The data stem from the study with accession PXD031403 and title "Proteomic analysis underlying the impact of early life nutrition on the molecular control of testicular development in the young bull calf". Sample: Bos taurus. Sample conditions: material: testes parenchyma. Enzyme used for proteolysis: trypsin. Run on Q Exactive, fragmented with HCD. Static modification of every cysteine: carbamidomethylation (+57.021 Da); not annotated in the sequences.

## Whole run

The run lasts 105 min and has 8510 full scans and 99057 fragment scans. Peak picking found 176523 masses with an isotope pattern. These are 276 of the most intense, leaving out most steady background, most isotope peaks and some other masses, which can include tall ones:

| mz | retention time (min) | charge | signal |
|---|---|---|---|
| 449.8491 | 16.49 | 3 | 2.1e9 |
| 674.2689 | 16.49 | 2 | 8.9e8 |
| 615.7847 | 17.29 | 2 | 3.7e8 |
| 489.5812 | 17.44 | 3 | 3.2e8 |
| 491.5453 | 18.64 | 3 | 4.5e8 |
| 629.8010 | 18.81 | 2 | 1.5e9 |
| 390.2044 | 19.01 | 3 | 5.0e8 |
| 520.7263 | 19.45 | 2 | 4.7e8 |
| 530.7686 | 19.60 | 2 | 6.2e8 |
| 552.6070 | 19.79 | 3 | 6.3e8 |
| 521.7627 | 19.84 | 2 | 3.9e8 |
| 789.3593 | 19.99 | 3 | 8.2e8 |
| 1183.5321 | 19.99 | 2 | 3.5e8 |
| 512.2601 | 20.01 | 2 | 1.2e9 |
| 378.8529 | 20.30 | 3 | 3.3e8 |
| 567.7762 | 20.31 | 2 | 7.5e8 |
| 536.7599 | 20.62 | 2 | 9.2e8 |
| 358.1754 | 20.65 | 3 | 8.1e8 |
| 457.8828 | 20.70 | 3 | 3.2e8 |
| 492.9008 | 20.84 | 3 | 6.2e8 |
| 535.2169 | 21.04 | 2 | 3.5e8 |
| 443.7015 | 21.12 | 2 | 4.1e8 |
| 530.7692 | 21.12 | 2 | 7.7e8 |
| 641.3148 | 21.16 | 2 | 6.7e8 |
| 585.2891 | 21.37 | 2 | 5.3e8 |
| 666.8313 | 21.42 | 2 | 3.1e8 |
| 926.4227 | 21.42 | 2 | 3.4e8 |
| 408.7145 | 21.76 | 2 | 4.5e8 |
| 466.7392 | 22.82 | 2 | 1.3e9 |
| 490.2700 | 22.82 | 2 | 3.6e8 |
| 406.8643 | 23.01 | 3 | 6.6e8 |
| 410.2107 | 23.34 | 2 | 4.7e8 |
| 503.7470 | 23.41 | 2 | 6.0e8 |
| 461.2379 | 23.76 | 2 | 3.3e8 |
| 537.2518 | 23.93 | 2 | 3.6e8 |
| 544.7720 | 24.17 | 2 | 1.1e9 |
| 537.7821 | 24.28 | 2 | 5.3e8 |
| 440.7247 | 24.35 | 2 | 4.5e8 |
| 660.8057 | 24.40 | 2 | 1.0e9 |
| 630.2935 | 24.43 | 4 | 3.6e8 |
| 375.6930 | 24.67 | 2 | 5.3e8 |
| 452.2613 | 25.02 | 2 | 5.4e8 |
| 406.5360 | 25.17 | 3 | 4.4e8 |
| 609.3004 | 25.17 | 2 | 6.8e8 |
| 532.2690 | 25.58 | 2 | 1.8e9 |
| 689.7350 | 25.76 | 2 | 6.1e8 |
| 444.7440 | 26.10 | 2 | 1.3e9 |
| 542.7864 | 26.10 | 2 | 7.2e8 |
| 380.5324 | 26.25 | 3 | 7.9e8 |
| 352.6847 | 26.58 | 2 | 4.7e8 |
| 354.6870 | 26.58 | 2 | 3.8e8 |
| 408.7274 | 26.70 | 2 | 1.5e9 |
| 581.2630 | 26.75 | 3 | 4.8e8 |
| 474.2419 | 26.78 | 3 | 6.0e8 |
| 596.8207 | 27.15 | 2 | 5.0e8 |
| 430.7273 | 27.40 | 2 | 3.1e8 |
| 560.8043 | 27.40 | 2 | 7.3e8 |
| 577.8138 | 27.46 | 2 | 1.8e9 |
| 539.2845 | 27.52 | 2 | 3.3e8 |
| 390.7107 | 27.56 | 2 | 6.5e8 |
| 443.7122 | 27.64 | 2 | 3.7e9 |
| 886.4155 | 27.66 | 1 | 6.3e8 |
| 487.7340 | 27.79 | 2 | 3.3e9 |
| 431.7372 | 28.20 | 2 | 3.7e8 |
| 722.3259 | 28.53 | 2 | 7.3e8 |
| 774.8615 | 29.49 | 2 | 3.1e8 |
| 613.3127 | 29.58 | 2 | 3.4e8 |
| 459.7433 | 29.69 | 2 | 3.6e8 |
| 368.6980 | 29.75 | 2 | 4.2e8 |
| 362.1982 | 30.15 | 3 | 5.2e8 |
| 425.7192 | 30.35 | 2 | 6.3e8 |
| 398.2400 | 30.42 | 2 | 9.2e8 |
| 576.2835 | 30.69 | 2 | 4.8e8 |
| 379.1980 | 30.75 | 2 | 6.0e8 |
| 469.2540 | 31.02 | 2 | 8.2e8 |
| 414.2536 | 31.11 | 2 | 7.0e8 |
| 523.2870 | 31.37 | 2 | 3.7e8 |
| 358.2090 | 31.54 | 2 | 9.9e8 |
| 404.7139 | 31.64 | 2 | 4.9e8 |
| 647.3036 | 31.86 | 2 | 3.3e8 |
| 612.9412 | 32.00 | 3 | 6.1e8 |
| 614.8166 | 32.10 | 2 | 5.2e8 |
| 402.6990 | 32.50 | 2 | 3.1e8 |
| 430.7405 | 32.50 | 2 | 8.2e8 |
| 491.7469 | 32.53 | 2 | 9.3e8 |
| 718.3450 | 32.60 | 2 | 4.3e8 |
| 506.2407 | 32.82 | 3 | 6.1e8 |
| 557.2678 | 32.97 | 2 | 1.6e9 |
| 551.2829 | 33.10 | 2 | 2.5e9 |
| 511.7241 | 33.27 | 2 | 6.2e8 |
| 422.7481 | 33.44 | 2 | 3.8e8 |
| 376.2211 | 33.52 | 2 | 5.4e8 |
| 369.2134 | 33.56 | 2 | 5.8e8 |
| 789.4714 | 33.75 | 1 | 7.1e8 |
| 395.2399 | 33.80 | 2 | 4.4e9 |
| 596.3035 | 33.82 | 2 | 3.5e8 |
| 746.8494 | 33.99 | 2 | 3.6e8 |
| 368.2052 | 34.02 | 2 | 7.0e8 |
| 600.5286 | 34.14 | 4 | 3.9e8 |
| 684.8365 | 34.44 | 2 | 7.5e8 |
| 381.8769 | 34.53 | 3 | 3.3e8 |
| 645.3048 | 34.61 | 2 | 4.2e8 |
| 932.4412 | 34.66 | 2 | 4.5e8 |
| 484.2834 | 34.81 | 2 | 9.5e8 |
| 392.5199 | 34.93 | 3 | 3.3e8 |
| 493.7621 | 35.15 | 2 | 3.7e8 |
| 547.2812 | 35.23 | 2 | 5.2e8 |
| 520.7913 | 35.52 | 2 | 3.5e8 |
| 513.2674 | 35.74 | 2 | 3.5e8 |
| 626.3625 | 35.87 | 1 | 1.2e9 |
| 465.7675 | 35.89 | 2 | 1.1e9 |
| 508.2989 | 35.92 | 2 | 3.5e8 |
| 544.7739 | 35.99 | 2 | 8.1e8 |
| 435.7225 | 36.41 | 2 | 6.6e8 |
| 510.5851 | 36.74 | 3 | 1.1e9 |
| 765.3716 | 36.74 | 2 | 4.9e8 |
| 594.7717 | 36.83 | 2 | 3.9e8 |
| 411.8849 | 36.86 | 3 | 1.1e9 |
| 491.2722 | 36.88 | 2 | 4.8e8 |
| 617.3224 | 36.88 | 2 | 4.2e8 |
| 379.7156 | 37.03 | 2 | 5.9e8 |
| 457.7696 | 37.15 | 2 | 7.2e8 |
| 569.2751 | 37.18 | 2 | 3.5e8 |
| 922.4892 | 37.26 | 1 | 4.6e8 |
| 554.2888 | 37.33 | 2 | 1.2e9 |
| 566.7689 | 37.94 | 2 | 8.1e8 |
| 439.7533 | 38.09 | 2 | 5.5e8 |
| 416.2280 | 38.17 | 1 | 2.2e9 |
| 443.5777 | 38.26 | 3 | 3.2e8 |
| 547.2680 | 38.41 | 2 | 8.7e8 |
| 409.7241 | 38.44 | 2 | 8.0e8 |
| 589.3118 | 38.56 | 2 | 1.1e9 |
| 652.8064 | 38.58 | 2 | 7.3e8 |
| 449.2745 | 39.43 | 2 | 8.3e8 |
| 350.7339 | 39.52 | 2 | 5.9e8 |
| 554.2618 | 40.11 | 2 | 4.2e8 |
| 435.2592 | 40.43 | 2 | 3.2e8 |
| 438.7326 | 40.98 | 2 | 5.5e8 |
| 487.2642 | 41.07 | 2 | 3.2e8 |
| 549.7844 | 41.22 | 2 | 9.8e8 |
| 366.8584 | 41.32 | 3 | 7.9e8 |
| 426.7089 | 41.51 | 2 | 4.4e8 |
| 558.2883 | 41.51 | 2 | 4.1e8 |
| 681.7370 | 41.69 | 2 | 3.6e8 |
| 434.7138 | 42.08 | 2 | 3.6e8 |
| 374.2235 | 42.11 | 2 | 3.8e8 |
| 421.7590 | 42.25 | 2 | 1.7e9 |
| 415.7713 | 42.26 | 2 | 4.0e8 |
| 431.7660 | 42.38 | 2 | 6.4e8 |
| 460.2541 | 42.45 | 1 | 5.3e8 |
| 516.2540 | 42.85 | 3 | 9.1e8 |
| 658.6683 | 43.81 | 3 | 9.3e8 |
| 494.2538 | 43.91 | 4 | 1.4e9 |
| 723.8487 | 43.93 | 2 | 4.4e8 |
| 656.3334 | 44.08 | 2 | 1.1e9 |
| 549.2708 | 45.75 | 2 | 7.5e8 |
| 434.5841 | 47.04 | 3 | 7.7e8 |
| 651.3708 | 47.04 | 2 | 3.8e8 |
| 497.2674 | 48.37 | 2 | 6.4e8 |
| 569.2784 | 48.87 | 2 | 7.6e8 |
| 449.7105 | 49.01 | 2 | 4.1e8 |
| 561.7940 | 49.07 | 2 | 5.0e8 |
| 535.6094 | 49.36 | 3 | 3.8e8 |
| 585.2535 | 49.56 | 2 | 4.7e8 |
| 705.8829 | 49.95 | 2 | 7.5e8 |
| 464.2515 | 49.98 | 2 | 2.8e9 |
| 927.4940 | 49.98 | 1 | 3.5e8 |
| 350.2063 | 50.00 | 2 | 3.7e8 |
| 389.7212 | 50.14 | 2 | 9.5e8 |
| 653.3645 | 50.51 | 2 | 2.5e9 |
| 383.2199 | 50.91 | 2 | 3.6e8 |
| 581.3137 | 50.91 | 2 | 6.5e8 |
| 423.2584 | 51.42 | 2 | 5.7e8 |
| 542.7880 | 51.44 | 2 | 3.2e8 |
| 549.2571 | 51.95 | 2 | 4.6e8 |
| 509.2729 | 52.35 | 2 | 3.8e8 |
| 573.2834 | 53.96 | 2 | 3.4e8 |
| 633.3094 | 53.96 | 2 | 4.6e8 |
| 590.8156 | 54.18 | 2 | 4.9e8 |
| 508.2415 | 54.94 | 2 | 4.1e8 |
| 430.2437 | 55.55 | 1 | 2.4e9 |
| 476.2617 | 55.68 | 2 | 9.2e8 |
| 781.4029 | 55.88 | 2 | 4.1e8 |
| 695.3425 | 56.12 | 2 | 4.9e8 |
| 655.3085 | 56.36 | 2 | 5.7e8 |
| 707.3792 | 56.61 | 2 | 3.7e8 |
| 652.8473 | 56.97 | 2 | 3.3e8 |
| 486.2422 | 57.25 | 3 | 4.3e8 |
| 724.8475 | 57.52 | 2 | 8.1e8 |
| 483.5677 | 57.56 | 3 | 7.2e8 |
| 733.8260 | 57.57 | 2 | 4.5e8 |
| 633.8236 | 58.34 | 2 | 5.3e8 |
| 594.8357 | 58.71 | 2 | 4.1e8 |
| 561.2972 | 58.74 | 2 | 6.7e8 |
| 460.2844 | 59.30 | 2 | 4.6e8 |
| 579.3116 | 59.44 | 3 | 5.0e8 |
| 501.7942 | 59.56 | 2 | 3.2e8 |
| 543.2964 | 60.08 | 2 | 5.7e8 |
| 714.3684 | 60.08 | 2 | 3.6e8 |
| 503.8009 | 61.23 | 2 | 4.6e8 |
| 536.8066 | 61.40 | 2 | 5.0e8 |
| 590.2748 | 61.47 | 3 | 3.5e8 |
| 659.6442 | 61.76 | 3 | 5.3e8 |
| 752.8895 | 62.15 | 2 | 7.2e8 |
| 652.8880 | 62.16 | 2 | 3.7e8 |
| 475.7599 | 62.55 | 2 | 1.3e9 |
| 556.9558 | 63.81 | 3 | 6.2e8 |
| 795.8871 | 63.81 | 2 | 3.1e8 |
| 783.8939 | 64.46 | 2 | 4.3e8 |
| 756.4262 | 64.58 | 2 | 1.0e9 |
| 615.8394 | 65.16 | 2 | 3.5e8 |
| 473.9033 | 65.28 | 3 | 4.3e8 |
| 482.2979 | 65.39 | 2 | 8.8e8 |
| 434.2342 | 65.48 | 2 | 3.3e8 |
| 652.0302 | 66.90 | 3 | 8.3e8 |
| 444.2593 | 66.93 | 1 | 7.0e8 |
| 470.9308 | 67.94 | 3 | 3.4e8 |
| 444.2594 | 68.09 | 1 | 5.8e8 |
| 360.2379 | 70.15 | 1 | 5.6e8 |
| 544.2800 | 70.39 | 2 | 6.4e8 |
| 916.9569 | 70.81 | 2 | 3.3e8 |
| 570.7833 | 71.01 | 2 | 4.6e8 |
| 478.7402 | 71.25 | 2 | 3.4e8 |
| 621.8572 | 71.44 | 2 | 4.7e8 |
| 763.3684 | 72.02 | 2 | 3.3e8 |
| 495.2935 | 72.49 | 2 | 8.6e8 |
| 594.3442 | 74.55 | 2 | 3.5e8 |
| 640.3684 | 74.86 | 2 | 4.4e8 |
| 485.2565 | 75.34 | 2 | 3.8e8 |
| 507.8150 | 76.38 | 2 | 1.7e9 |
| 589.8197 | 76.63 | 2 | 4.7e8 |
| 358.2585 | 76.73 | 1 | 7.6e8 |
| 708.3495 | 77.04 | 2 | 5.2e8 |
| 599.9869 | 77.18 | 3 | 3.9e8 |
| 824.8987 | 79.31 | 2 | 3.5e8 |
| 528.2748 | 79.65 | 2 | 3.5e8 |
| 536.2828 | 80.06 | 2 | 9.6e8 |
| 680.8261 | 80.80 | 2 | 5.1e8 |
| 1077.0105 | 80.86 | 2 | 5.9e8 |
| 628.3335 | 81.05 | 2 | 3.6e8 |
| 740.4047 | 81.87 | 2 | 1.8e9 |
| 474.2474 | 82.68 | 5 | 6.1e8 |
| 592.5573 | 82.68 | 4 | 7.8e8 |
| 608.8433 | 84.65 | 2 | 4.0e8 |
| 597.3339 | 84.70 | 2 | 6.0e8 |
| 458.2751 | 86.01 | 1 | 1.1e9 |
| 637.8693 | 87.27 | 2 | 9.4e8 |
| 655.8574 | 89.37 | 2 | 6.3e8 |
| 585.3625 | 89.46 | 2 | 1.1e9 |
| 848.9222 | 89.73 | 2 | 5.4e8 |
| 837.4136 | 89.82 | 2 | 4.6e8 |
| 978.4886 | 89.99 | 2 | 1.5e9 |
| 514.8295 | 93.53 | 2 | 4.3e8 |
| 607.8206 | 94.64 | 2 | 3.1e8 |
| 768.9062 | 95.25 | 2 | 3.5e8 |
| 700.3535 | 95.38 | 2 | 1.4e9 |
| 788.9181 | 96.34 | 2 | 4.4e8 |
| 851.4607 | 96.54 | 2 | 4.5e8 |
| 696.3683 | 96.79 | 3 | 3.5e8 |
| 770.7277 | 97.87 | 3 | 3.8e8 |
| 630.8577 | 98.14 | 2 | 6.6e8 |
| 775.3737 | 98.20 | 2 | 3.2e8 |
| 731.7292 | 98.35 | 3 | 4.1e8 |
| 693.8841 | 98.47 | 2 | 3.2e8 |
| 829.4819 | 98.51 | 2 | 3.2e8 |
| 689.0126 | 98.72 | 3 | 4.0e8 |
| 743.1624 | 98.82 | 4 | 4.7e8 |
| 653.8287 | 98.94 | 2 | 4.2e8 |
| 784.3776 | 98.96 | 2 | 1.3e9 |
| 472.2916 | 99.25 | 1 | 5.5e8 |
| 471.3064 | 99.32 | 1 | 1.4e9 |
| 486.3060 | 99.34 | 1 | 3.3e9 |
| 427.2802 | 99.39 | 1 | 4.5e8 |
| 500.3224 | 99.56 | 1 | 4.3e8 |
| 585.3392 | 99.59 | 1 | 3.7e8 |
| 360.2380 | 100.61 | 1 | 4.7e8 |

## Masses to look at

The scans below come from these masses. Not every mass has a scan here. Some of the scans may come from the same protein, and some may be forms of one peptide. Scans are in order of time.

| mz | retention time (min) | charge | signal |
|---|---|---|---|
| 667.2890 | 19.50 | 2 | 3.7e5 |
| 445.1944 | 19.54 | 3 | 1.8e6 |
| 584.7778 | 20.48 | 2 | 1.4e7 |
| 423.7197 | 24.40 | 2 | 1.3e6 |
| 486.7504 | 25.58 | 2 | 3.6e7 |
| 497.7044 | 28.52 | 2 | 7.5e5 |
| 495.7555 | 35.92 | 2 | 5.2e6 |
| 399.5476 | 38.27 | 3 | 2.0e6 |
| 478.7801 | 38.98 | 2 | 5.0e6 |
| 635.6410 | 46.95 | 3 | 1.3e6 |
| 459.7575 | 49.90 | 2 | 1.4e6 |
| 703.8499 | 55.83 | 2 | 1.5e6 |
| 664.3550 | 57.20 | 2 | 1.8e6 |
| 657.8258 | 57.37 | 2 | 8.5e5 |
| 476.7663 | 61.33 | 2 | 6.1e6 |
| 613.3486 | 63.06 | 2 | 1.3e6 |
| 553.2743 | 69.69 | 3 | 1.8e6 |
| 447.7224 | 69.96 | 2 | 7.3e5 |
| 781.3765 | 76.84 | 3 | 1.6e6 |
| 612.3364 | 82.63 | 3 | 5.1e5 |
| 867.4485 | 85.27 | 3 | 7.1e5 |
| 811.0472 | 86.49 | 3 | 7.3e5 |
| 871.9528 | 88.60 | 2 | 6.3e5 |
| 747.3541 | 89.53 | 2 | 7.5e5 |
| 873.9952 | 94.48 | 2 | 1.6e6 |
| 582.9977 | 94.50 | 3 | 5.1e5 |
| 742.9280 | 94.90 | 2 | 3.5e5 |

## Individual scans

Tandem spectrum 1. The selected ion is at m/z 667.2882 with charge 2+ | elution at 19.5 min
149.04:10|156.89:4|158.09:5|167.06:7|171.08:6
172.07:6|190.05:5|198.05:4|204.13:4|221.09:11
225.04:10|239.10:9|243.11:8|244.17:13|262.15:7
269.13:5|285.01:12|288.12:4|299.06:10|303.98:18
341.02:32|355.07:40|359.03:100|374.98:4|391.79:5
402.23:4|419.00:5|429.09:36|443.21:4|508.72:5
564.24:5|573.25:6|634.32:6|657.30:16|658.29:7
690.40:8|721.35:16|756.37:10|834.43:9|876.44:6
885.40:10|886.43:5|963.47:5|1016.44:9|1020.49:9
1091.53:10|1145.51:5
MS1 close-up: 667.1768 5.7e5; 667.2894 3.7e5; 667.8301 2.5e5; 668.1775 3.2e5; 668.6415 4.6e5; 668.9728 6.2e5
Fragment annotation:
y1-NH3	158.09
b2-H2O	171.08
y2	262.15
y7 2+	443.21
y8 2+	508.72
y9-H2O 2+	564.24
y9 2+	573.25
y5	657.30
precursor-H2O 2+	658.29
y6	756.37
y7	885.40
y8	1016.44
y9	1145.51
Top candidate: STEMEVHEESR
P(correct): 99%
From: Phosphatase and actin regulator (PHACTR2, A0AAA9RUN2)

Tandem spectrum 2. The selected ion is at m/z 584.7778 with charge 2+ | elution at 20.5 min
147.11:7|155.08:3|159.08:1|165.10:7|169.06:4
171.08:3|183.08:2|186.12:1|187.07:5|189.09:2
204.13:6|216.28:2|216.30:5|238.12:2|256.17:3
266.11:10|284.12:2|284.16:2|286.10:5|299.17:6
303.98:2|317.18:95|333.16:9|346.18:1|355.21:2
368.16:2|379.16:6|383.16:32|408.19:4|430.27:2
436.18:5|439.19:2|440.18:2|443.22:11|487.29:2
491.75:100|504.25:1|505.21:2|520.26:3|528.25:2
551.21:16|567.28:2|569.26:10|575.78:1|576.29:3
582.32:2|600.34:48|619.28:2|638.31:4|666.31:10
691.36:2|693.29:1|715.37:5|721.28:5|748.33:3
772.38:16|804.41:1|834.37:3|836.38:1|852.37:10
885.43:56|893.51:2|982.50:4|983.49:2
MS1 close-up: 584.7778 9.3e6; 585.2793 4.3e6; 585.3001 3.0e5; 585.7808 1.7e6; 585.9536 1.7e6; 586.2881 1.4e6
Fragment annotation:
y1	147.11
internal GP	155.08
a2	159.08
b2-H2O	169.06
internal P[Oxidation]G	171.08
y2-H2O	186.12
b2	187.07
y2	204.13
b3-H2O	266.11
b3	284.12
internal P[Oxidation]GL	284.16
internal P[Oxidation]GD	286.10
y3-H2O	299.17
y3	317.18
b4-H2O	379.16
internal PP[Oxidation]GD	383.16
y4	430.27
b5-H2O	436.18
y9 2+	443.22
y5	487.29
y10 2+	491.75
y11 2+	520.26
b6-H2O	551.21
internal P[Oxidation]GDP[Oxidation]GL	569.26
y6	600.34
y7	715.37
b8-H2O	721.28
y8	772.38
b9-H2O	834.37
b9	852.37
y9	885.43
Top candidate: EGPP[Oxidation]GDP[Oxidation]GLP[Oxidation]GK
P(correct): 90%
From: Collagen alpha-1(XXI) chain (COL21A1, E1BHG5)

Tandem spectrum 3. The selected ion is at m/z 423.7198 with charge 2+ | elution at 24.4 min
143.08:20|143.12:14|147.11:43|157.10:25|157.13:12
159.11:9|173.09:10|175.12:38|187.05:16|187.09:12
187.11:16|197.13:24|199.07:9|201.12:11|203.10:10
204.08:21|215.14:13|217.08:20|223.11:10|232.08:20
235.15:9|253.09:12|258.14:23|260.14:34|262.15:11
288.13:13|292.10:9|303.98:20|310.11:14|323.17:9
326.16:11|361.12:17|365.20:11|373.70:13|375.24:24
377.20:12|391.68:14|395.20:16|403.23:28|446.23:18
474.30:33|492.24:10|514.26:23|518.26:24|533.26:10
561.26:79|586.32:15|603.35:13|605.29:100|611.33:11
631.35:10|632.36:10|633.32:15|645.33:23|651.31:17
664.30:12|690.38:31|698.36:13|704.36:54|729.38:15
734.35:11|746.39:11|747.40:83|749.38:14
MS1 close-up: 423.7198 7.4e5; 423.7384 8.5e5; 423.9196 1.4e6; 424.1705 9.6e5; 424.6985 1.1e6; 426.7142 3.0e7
Fragment annotation:
b2	143.08
y1	175.12
internal AVS	258.14
y3	403.23
y4	518.26
y5	605.29
y6	704.36
Top candidate: AAVSDLDR
P(correct): 99%
From: Zinc finger FYVE domain-containing protein 16 (ZFYVE16, E1BEG4)
Looks chimeric with: VGSEVISR, 2+, precursor 423.74. Ions: b2 157.10, y2 262.15, y3 375.24, y4 474.30, y5 603.35, y6 690.38, y7 747.40

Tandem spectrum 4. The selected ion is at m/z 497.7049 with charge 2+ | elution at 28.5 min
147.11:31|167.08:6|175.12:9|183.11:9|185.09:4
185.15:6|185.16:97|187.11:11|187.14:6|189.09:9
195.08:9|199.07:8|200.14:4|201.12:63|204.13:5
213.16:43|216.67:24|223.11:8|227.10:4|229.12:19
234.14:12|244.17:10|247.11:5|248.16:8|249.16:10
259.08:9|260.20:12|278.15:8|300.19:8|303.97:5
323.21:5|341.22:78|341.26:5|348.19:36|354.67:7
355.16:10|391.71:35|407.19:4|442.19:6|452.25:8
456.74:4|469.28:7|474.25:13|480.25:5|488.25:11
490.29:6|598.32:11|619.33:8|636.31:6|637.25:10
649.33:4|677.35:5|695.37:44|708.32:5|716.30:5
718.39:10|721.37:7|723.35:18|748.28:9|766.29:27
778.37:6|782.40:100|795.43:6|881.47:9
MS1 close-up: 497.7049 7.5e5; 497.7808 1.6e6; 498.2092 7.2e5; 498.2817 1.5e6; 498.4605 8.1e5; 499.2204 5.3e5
Fragment annotation:
y1	147.11
a2	201.12
b2	229.12
y2	278.15
y3	407.19
y5	637.25
y6-H2O	748.28
y6	766.29
Top candidate: DLEDDEMK
P(correct): 99%
From: RNA helicase (RIGI, A0ABI0NX25)
Looks chimeric with: LVSPEQPPK, 2+, precursor 497.78. Ions: b2 213.16, y2 244.17, b3 300.19, y3 341.22, y4 469.28, y5 598.32, y6 695.37, y7 782.40, y8 881.47

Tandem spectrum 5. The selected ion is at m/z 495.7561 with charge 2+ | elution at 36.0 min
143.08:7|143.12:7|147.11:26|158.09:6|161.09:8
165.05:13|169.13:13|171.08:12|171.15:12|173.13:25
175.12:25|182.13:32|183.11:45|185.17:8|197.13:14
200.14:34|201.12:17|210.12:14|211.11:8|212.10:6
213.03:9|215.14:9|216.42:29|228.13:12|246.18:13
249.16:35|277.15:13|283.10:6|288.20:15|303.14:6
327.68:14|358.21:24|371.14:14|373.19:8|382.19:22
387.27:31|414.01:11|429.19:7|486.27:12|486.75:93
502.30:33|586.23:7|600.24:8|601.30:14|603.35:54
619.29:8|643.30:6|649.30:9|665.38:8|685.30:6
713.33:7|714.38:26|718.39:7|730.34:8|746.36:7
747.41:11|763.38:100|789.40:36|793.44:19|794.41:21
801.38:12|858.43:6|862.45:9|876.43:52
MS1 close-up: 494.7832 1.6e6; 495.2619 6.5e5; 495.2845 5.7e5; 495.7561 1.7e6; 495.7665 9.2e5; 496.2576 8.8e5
Fragment annotation:
y1-NH3	158.09
y1	175.12
a2	200.14
b2-H2O	210.12
b2-NH3	211.11
b2	228.13
y2	288.20
b3-NH3	371.14
y6-H2O 2+	373.19
y6 2+	382.19
y3	387.27
precursor-H2O 2+	486.75
y4	502.30
b5-H2O	586.23
y5	603.35
b6-H2O	685.30
y6	763.38
y7	862.45
Top candidate: QVCTDVLR
P(correct): 99%
From: Collagen alpha-1(XXI) chain (COL21A1, E1BHG5)

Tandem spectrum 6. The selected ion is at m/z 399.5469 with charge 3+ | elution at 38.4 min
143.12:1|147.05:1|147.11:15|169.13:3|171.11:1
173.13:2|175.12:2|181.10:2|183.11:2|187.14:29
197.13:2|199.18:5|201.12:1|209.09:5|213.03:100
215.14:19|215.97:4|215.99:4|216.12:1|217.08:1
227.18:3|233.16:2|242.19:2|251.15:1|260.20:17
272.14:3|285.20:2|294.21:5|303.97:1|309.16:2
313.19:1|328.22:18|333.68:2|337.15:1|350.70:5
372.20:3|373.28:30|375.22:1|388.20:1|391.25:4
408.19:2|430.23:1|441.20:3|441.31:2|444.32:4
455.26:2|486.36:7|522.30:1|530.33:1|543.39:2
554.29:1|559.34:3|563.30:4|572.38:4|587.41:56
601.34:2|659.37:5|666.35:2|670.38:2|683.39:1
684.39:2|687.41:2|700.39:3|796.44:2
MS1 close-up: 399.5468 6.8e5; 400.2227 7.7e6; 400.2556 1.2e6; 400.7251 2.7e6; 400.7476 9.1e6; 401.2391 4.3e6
Fragment annotation:
y1	175.12
y7 2+	455.26
y4	530.33
y9-H2O 2+	554.29
y9 2+	563.30
y5	659.37
y6	796.44
Top candidate: ASELHEEILR
P(correct): 90%
From: GB1/RHD3-type G domain-containing protein (LOC507055, A0AAF6DMA1)

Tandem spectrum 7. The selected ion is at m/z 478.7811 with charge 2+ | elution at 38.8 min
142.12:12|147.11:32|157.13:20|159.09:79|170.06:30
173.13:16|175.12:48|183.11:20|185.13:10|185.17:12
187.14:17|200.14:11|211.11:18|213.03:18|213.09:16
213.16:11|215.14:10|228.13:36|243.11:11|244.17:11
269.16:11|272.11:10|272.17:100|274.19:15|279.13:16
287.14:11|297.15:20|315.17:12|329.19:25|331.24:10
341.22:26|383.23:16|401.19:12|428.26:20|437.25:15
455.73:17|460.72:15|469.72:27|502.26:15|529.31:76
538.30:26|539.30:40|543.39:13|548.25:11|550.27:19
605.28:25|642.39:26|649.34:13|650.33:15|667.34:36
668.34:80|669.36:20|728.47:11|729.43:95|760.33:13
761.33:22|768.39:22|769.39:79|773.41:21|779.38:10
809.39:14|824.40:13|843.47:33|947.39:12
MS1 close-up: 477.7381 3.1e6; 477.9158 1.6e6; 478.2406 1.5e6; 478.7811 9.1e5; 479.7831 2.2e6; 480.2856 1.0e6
Fragment annotation:
y1	175.12
a2	200.14
b2-NH3	211.11
b2	228.13
y2	272.17
b3-H2O	297.15
b3	315.17
y3	329.19
y4	428.26
y5	529.31
y6	642.39
y7	729.43
y8	843.47
Top candidate: LNSLTVGPR
P(correct): 99%
From: Catalase (CAT, P00432)

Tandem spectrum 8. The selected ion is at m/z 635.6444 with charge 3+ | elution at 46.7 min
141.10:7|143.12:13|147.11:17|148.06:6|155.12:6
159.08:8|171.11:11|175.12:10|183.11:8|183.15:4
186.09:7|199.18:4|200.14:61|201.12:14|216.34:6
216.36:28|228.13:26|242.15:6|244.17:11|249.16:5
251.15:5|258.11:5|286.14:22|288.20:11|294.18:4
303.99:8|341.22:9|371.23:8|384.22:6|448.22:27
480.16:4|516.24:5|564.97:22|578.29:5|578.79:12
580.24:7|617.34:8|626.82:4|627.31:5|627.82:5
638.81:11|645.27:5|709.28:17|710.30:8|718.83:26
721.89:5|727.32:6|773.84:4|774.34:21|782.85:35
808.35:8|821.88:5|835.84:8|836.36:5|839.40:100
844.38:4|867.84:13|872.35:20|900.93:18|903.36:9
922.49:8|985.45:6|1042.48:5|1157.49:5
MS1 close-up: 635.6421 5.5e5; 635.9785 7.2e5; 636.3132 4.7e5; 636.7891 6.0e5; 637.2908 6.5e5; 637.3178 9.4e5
Fragment annotation:
y1	175.12
a2	200.14
b2	228.13
internal LQ	242.15
internal QE	258.11
y2	288.20
b3	341.22
y10 2+	638.81
y11 2+	718.83
y12-H2O 2+	773.84
y12-NH3 2+	774.34
y12 2+	782.85
y13 2+	839.40
Top candidate: NILQCTSEEERQEIR
P(correct): 90%
From: Phosphatase and actin regulator (PHACTR2, A0AAA9RUN2)

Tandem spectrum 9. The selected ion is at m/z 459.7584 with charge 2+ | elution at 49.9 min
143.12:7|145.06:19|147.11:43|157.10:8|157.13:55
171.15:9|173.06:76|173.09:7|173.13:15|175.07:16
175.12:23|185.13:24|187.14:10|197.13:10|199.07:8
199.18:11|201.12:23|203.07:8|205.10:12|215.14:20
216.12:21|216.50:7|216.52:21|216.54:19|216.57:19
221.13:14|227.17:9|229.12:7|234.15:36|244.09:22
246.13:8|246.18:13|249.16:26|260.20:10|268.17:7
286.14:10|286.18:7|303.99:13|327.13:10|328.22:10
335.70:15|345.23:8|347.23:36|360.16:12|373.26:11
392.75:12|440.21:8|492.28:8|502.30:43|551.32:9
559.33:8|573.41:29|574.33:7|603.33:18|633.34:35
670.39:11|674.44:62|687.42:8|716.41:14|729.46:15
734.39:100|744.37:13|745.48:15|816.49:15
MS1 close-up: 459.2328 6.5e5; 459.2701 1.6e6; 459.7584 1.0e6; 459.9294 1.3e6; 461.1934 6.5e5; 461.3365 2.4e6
Fragment annotation:
a2	157.13
y1	175.12
b2	185.13
b3-H2O	268.17
b3	286.18
y3	373.26
y4	502.30
y5	633.34
y6	734.39
Top candidate: ALTMEVVR
P(correct): 99%
From: NF-kappa-B inhibitor alpha (NFKBIA, Q8WNW7)

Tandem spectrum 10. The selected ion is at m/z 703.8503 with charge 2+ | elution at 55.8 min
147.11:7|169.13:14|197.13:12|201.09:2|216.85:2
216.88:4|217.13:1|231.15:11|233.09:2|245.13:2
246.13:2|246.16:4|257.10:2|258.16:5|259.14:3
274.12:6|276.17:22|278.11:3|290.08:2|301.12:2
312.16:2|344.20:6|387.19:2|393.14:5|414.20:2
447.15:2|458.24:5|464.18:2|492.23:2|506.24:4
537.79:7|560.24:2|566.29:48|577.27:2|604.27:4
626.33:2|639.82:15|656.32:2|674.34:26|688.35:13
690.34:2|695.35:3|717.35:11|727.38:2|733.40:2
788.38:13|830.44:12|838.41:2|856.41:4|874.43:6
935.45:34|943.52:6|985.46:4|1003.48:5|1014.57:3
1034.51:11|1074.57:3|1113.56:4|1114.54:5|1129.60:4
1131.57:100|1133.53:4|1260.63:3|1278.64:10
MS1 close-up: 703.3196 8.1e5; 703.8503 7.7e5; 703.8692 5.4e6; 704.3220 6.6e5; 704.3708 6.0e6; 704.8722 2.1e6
Fragment annotation:
y2	246.16
b2	278.11
b3	393.14
b4-NH3	447.15
b4	464.18
b5-NH3	560.24
y5	604.27
b6	690.34
y6	717.35
y7	830.44
y8	943.52
y9	1014.57
y10	1129.60
Top candidate: YNDALIINEDAR
P(correct): 90%
From: RNA helicase (RIGI, A0ABI0NX25)
Looks chimeric with: LCEEWPVDETK, 2+, precursor 703.32. Ions: y1 147.11, b2 274.12, y4 492.23, y6 688.35, y7 874.43, y8 1003.48

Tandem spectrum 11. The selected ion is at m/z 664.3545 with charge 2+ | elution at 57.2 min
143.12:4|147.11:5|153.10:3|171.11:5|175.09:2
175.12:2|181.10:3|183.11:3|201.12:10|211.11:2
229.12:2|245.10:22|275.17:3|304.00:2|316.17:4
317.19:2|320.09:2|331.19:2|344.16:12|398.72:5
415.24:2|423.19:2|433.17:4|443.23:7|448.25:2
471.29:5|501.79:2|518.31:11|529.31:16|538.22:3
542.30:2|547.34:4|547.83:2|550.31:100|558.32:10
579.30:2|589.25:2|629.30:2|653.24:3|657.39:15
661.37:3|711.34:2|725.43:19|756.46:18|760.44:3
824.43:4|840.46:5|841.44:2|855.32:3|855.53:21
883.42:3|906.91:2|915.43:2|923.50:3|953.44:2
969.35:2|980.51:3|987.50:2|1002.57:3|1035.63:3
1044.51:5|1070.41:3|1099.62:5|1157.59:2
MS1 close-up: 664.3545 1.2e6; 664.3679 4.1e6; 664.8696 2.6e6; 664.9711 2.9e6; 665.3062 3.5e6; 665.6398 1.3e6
Fragment annotation:
a2	143.12
b2-H2O	153.10
b2	171.11
y1	175.12
y5	529.31
y11 2+	579.30
y7	725.43
y8	840.46
y10-CH4SO	980.51
y9	987.50
y10	1044.51
y11	1157.59
Top candidate: AVLGM[Oxidation]DPVPGSIR
P(correct): 99%
From: Diphosphomevalonate decarboxylase (MVD, Q0P570)
Looks chimeric with: EVPM[Oxidation]VVVSPVGAK, 2+, precursor 664.37. Ions: y1 147.11, b2 229.12, y3 275.17, y5 471.29, y6 558.32, y7 657.39, y8 756.46, y9 855.53, y10 1002.57, y11 1099.62

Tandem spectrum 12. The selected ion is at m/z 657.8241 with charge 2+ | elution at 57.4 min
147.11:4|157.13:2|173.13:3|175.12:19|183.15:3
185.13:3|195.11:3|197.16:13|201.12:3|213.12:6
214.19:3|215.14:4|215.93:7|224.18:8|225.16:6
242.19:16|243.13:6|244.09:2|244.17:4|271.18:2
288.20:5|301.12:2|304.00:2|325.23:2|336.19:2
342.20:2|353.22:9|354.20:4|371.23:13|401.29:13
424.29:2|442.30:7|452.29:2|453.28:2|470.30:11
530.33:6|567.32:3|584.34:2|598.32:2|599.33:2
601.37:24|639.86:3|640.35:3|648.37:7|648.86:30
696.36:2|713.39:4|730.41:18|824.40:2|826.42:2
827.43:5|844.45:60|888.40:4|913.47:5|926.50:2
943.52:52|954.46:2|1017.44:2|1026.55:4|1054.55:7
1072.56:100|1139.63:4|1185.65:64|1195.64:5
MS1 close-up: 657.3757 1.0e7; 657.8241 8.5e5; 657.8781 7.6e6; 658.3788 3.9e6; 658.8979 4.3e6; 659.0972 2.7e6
Fragment annotation:
y1	147.11
a2	157.13
b2	185.13
y2-NH3	201.12
y8-CH4SO	824.40
y8	888.40
y9	1017.44
Top candidate: LALETAM[Oxidation]MYGAK
P(correct): 50%
Alternative assignments: LALETAMM[Oxidation]YGAK (confidence 40%)
The fragments leave the site open.
From: Coagulation factor XIII A chain (F13A1, F1MW44)
Looks chimeric with: KLEVNEAELLR, 2+, precursor 657.37. Ions: y1 175.12, b2 242.19, y2 288.20, b3 371.23, y3 401.29, b4 470.30, y4 530.33, b5 584.34, y5 601.37, b6 713.39, y6 730.41, y7 844.45, b8 913.47, y8 943.52, b9 1026.55, y9 1072.56, b10 1139.63, y10 1185.65

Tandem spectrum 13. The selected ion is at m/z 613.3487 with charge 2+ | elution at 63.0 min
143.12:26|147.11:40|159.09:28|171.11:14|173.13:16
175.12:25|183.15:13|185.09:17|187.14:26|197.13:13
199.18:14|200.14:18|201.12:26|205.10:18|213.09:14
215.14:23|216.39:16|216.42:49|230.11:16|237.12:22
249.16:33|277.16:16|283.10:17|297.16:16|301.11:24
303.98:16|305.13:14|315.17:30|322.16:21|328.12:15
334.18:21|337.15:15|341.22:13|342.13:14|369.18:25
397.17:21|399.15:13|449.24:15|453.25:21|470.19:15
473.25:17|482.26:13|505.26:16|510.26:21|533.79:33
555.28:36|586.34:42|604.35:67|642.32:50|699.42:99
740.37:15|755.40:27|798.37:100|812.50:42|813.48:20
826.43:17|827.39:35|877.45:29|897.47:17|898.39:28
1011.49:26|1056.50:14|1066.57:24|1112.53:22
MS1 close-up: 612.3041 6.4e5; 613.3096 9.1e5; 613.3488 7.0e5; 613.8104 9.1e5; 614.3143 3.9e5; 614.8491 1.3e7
Fragment annotation:
y1	175.12
b3-H2O	283.10
internal INS-H2O	297.16
b3	301.11
internal INS	315.17
internal IIN	341.22
b4-NH3	397.17
y4	473.25
b5-NH3	510.26
y5	586.34
precursor-H2O 2+	604.35
y6	699.42
y7	812.50
Top candidate: QGDLIIINSPR
P(correct): 99%
From: Probable imidazolonepropionase (AMDHD1, A5PJV3)

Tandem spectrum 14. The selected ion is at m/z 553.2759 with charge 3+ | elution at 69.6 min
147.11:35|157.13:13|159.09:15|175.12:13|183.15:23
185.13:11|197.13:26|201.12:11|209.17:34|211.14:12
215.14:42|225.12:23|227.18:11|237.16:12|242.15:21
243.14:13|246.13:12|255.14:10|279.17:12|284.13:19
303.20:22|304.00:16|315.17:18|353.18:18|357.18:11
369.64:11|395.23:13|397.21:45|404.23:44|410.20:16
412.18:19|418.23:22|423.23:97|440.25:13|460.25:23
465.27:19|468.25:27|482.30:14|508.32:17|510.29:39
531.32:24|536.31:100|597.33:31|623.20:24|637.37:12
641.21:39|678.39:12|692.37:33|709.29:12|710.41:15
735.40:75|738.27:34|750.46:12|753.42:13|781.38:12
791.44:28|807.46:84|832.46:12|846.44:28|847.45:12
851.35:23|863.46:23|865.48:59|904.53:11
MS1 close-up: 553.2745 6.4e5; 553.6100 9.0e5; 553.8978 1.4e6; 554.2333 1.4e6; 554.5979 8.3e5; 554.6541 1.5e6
Fragment annotation:
y1	147.11
b7 2+	369.64
y7-H2O 2+	395.23
y3	397.21
y7 2+	404.23
internal DPLP	423.23
internal PLPLS	508.32
y4	510.29
y5	597.33
b6-H2O	623.20
b6	641.21
y6	710.41
b7	738.27
y7	807.46
b8	851.35
Top candidate: SDGHEDPLPLSLSYK
P(correct): 99%
From: Diphosphomevalonate decarboxylase (MVD, Q0P570)
Looks chimeric with: LQDLYSIVR, 2+, precursor 553.81. Ions: y1 175.12, b2 242.15, b3 357.18, y5 637.37, y6 750.46, y7 865.48

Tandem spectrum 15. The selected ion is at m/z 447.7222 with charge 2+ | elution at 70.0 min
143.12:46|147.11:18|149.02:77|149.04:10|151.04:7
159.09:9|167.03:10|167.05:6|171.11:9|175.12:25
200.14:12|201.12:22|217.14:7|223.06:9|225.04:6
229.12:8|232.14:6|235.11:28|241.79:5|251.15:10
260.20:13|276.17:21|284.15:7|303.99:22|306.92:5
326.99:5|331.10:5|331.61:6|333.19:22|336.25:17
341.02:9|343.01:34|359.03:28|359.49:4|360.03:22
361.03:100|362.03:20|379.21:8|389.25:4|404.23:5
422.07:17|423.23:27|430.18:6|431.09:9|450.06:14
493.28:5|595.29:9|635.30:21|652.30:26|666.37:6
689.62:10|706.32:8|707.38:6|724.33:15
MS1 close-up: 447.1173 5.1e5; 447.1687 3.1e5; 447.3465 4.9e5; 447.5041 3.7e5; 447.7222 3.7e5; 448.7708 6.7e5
Fragment annotation:
a2	143.12
y1	147.11
imm(W)	159.09
b2	171.11
y2	333.19
y4	595.29
y5-H2O	706.32
y5	724.33
Top candidate: GIEFDWK
P(correct): 60%
From: BOS complex subunit TMEM147 (TMEM147, Q3SZR6), if the peptide is right

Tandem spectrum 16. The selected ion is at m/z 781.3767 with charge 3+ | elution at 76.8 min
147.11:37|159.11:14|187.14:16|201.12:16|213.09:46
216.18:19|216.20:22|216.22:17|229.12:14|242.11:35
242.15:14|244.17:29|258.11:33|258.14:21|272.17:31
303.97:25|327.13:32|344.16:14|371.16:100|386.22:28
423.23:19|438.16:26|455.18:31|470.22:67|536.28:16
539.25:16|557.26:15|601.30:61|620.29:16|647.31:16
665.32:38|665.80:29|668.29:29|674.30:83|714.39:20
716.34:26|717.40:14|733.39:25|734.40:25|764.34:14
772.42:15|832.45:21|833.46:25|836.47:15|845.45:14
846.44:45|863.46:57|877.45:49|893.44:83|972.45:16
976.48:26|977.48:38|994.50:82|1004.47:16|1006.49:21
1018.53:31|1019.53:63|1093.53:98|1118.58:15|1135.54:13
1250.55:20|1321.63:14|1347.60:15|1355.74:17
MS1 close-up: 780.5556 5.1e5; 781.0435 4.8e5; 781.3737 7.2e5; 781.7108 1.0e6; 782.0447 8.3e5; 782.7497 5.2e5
Fragment annotation:
y1	147.11
b2	242.15
y2-NH3	258.14
internal PDN	327.13
b7-H2O 2+	423.23
y4	536.28
y5-H2O	647.31
y5	665.32
y11-NH3 2+	665.80
y11 2+	674.30
b12-NH3 2+	716.34
b6-NH3	717.40
b7-H2O	845.45
b7-NH3	846.44
b7	863.46
y7	893.44
b8-H2O	976.48
b8-NH3	977.48
b8	994.50
y8-NH3	1004.47
y9	1135.54
y10	1250.55
y11	1347.60
Top candidate: QLLHLEEMPDNQLDENFQK via the M+1 peak
P(correct): 99%
From: GB1/RHD3-type G domain-containing protein (LOC507055, A0AAF6DMA1)

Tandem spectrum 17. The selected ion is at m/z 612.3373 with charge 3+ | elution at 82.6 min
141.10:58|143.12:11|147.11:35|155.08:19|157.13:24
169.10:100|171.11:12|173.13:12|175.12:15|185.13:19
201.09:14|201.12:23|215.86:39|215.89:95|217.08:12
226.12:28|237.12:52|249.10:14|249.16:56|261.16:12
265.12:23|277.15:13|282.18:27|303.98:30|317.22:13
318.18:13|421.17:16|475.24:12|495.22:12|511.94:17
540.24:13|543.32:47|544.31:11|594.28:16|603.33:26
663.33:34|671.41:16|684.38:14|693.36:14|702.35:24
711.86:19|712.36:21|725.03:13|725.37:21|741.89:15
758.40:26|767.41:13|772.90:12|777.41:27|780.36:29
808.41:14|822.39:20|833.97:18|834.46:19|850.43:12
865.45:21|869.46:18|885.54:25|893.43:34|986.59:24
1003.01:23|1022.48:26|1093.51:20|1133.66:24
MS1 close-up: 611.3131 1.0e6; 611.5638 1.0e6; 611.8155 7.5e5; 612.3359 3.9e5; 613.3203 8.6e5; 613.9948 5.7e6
Fragment annotation:
a2	141.10
y1	147.11
b2	169.10
b3	282.18
y3	317.22
internal ADYA	421.17
y5	543.32
y6	671.41
y12 2+	684.38
b7	702.35
y13 2+	741.89
y14 2+	777.41
y15 2+	833.97
y8	885.54
y9	986.59
y10	1133.66
Top candidate: PAIADYAFTTIKPELGK
P(correct): 99%
From: GTP-binding protein 10 (GTPBP10, Q3MHG6)

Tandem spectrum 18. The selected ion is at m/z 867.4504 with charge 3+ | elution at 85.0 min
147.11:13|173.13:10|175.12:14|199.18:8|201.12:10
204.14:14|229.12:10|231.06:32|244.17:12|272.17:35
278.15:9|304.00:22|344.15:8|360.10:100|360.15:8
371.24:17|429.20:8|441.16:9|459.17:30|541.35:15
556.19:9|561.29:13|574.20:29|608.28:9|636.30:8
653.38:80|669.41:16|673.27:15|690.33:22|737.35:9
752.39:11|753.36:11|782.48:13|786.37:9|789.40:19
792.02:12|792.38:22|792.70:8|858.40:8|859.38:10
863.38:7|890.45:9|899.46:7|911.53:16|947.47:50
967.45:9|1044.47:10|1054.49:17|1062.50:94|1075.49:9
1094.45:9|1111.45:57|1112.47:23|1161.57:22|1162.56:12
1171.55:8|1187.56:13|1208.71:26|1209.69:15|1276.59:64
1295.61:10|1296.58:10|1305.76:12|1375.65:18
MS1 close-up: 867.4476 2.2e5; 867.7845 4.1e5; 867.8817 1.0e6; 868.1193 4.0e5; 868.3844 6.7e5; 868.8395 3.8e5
Fragment annotation:
y1	175.12
y2	272.17
y3	371.24
y5	541.35
y12 2+	653.38
y6	669.41
y7	782.48
y8	911.53
b12-H2O	1162.56
y11	1208.71
b13	1295.61
y12	1305.76
Top candidate: AIPPNTSNAAENDPPTVELQGLVPR
P(correct): 90%
From: Coagulation factor XIII A chain (F13A1, F1MW44)

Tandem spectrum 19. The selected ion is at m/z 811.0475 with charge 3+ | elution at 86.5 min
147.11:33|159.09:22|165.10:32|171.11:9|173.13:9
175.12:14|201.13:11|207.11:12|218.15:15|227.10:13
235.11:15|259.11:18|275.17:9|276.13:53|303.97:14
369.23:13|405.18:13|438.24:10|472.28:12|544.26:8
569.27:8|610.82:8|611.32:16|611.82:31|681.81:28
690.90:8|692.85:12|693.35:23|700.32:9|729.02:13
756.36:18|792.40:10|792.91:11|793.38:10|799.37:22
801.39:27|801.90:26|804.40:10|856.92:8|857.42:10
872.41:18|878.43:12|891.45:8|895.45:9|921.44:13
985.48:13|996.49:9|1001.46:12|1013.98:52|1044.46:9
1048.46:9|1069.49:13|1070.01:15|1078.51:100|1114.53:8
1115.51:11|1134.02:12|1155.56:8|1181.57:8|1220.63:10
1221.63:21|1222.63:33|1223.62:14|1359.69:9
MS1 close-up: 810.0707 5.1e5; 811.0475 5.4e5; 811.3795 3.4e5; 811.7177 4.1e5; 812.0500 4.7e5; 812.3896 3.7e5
Fragment annotation:
y1	147.11
y2-NH3	201.13
y2	218.15
b2-NH3	259.11
y3	275.17
b2	276.13
b3	405.18
y4	438.24
y5	569.27
y6	700.32
y14 2+	792.40
y15 2+	856.92
b15-H2O 2+	857.42
y8	872.41
y16 2+	921.44
y17 2+	985.48
y9	1001.46
y18 2+	1013.98
y19-H2O 2+	1069.49
y19-NH3 2+	1070.01
y19 2+	1078.51
y10	1114.53
b20-H2O 2+	1134.02
Top candidate: FQEGQEEERLALETAMMYGAK
P(correct): 99%
From: Coagulation factor XIII A chain (F13A1, F1MW44)

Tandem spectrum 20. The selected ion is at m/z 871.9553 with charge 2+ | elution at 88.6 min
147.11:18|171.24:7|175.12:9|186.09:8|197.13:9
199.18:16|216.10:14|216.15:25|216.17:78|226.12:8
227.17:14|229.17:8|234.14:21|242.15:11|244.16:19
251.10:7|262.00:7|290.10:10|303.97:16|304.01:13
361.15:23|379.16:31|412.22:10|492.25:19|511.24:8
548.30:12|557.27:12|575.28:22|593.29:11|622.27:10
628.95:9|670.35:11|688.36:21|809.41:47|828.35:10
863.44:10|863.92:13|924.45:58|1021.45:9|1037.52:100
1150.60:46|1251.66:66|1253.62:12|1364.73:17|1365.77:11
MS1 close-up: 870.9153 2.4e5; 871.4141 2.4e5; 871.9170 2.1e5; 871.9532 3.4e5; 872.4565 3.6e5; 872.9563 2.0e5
Fragment annotation:
y1	147.11
internal IL-CO	199.18
internal SQ	216.10
internal IL	227.17
y2	234.14
internal QL	242.15
b2	251.10
b3-H2O	361.15
b3	379.16
b4	492.25
y5	548.30
b5-H2O	575.28
b5	593.29
b6-H2O	688.36
y8	809.41
precursor-NH3 2+	863.44
y9	924.45
y10	1037.52
y11	1150.60
y12	1251.66
y13	1364.73
Top candidate: YSQLTILDGGFNSISK
P(correct): 99%
From: Toll-like receptor 3 (tlr3, Q5TJ58)

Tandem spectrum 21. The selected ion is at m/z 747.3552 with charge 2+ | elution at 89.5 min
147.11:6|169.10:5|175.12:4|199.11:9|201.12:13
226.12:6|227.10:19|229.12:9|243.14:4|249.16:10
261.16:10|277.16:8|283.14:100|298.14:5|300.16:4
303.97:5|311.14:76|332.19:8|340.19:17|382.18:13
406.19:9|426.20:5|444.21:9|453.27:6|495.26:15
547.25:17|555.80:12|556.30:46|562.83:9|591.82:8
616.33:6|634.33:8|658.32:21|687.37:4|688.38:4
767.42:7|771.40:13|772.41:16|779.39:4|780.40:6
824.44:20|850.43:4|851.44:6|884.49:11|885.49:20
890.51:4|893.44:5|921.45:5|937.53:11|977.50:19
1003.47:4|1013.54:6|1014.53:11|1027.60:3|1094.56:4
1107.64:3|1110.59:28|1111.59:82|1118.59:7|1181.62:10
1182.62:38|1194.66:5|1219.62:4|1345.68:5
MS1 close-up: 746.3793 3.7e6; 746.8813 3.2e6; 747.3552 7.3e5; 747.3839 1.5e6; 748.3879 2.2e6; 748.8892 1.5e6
Fragment annotation: no assignments
Top candidate: unassigned

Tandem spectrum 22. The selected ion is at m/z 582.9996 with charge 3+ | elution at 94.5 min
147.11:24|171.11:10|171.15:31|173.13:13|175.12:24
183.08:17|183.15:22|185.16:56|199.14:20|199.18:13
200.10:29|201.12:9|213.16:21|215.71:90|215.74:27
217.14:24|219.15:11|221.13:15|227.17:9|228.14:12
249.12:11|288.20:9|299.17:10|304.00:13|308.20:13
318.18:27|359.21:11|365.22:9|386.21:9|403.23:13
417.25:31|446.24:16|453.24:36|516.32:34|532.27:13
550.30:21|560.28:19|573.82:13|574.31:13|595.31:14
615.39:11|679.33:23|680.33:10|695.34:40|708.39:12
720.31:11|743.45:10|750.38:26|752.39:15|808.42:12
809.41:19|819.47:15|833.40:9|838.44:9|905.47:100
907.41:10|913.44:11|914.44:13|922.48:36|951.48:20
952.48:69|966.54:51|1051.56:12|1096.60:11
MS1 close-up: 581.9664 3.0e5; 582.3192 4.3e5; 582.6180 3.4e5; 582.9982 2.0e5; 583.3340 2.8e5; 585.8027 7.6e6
Fragment annotation:
y1	147.11
a2	171.15
b2	199.14
internal AVQ	299.17
internal VFA	318.18
y3-NH3	386.21
y3	403.23
internal VVFA	417.25
internal FAVQ	446.24
y7 2+	453.24
b5	516.32
y4	532.27
b6	615.39
y5	695.34
b7	743.45
y6	808.42
y7	905.47
Top candidate: VVVFAVQVPLYEQQK
P(correct): 99%
From: RNA helicase (RIGI, A0ABI0NX25)

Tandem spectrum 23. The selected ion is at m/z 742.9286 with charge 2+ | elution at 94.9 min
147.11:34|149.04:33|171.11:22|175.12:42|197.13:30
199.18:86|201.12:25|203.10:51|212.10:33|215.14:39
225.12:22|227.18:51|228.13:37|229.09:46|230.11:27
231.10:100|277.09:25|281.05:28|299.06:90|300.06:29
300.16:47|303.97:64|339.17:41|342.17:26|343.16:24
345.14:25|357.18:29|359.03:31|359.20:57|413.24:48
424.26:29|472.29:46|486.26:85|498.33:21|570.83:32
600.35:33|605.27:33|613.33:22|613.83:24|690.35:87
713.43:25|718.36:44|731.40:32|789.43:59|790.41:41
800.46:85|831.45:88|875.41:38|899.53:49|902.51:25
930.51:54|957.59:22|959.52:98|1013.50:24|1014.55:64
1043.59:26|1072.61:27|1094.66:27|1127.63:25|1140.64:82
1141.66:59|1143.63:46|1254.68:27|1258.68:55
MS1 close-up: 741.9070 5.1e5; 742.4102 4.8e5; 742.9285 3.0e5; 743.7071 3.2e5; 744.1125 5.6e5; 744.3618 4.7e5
Fragment annotation:
y1	147.11
a2	199.18
b2	227.18
internal IAD	300.16
b4	413.24
y5	486.26
y7	690.35
y8	789.43
y9	902.51
y10	959.52
y11	1072.61
y13	1258.68
Top candidate: LIADIGLVGFPNAGK
P(correct): 99%
From: GTP-binding protein 10 (GTPBP10, Q3MHG6)
Looks chimeric with: ELNLDVSIQLPSR, 2+, precursor 742.41. Ions: y1 175.12, b3 357.18, y3 359.20, y4 472.29, y5 600.35, y6 713.43, y7 800.46, y8 899.53, y10 1127.63

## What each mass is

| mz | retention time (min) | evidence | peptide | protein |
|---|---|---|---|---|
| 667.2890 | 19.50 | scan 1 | STEMEVHEESR | PHACTR2 |
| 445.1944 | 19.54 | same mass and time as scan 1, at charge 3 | STEMEVHEESR | PHACTR2 |
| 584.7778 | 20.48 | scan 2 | EGPP[Oxidation]GDP[Oxidation]GLP[Oxidation]GK | COL21A1 |
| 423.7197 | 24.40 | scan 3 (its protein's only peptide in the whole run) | AAVSDLDR | ZFYVE16 (rests on one peptide) |
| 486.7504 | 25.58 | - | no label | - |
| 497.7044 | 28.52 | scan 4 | DLEDDEMK | RIGI |
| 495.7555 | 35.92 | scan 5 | QVCTDVLR | COL21A1 |
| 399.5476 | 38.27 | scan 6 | ASELHEEILR | GB1/RHD3-type G domain-containing protein (A0AAF6DMA1) |
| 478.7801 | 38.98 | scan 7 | LNSLTVGPR | CAT |
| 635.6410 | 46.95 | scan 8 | NILQCTSEEERQEIR | PHACTR2 |
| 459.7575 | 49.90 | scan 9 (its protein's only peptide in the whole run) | ALTMEVVR | NFKBIA (rests on one peptide) |
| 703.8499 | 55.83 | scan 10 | YNDALIINEDAR | RIGI |
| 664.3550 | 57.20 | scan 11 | AVLGM[Oxidation]DPVPGSIR | MVD |
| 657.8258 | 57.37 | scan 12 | LALETAM[Oxidation]MYGAK (site uncertain) | F13A1 |
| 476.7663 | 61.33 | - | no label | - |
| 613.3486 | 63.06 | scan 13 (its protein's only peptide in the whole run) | QGDLIIINSPR | AMDHD1 (rests on one peptide) |
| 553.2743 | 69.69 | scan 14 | SDGHEDPLPLSLSYK | MVD |
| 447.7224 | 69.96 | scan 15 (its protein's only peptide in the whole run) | GIEFDWK (uncertain) | TMEM147, if the peptide is right (rests on one peptide) |
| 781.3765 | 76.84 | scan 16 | QLLHLEEMPDNQLDENFQK via the M+1 peak | GB1/RHD3-type G domain-containing protein (A0AAF6DMA1) |
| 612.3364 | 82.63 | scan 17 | PAIADYAFTTIKPELGK | GTPBP10 |
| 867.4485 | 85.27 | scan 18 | AIPPNTSNAAENDPPTVELQGLVPR | F13A1 |
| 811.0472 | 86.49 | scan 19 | FQEGQEEERLALETAMMYGAK | F13A1 |
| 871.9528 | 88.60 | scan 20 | YSQLTILDGGFNSISK | tlr3 |
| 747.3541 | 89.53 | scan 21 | no label | - |
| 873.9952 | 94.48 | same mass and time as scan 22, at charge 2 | VVVFAVQVPLYEQQK | RIGI |
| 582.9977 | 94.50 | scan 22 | VVVFAVQVPLYEQQK | RIGI |
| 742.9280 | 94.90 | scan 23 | LIADIGLVGFPNAGK | GTPBP10 |

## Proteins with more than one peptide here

- Scans 1 and 8: 2 peptides of Phosphatase and actin regulator (PHACTR2, A0AAA9RUN2). These scans cover residues 500-514 and 620-630 of its 638 residues.
- Scans 2 and 5: 2 peptides of Collagen alpha-1(XXI) chain (COL21A1, E1BHG5). These scans cover residues 759-766 and 870-881 of its 921 residues.
- Scans 4, 10 and 22: 3 peptides of RNA helicase (RIGI, A0ABI0NX25). These scans cover residues 274-281, 366-380 and 626-637 of its 1017 residues.
- Scans 6 and 16: 2 peptides of GB1/RHD3-type G domain-containing protein (LOC507055, A0AAF6DMA1). These scans cover residues 290-308 and 613-622 of its 660 residues.
- Scans 11 and 14: 2 peptides of Diphosphomevalonate decarboxylase (MVD, Q0P570). These scans cover residues 95-109 and 356-368 of its 400 residues.
- Scans 12, 18 and 19: 3 peptides of Coagulation factor XIII A chain (F13A1, F1MW44). These scans cover residues 14-38 and 484-504 of its 732 residues.
- Scans 17 and 23: 2 peptides of GTP-binding protein 10 (GTPBP10, Q3MHG6). These scans cover residues 147-161 and 173-189 of its 387 residues.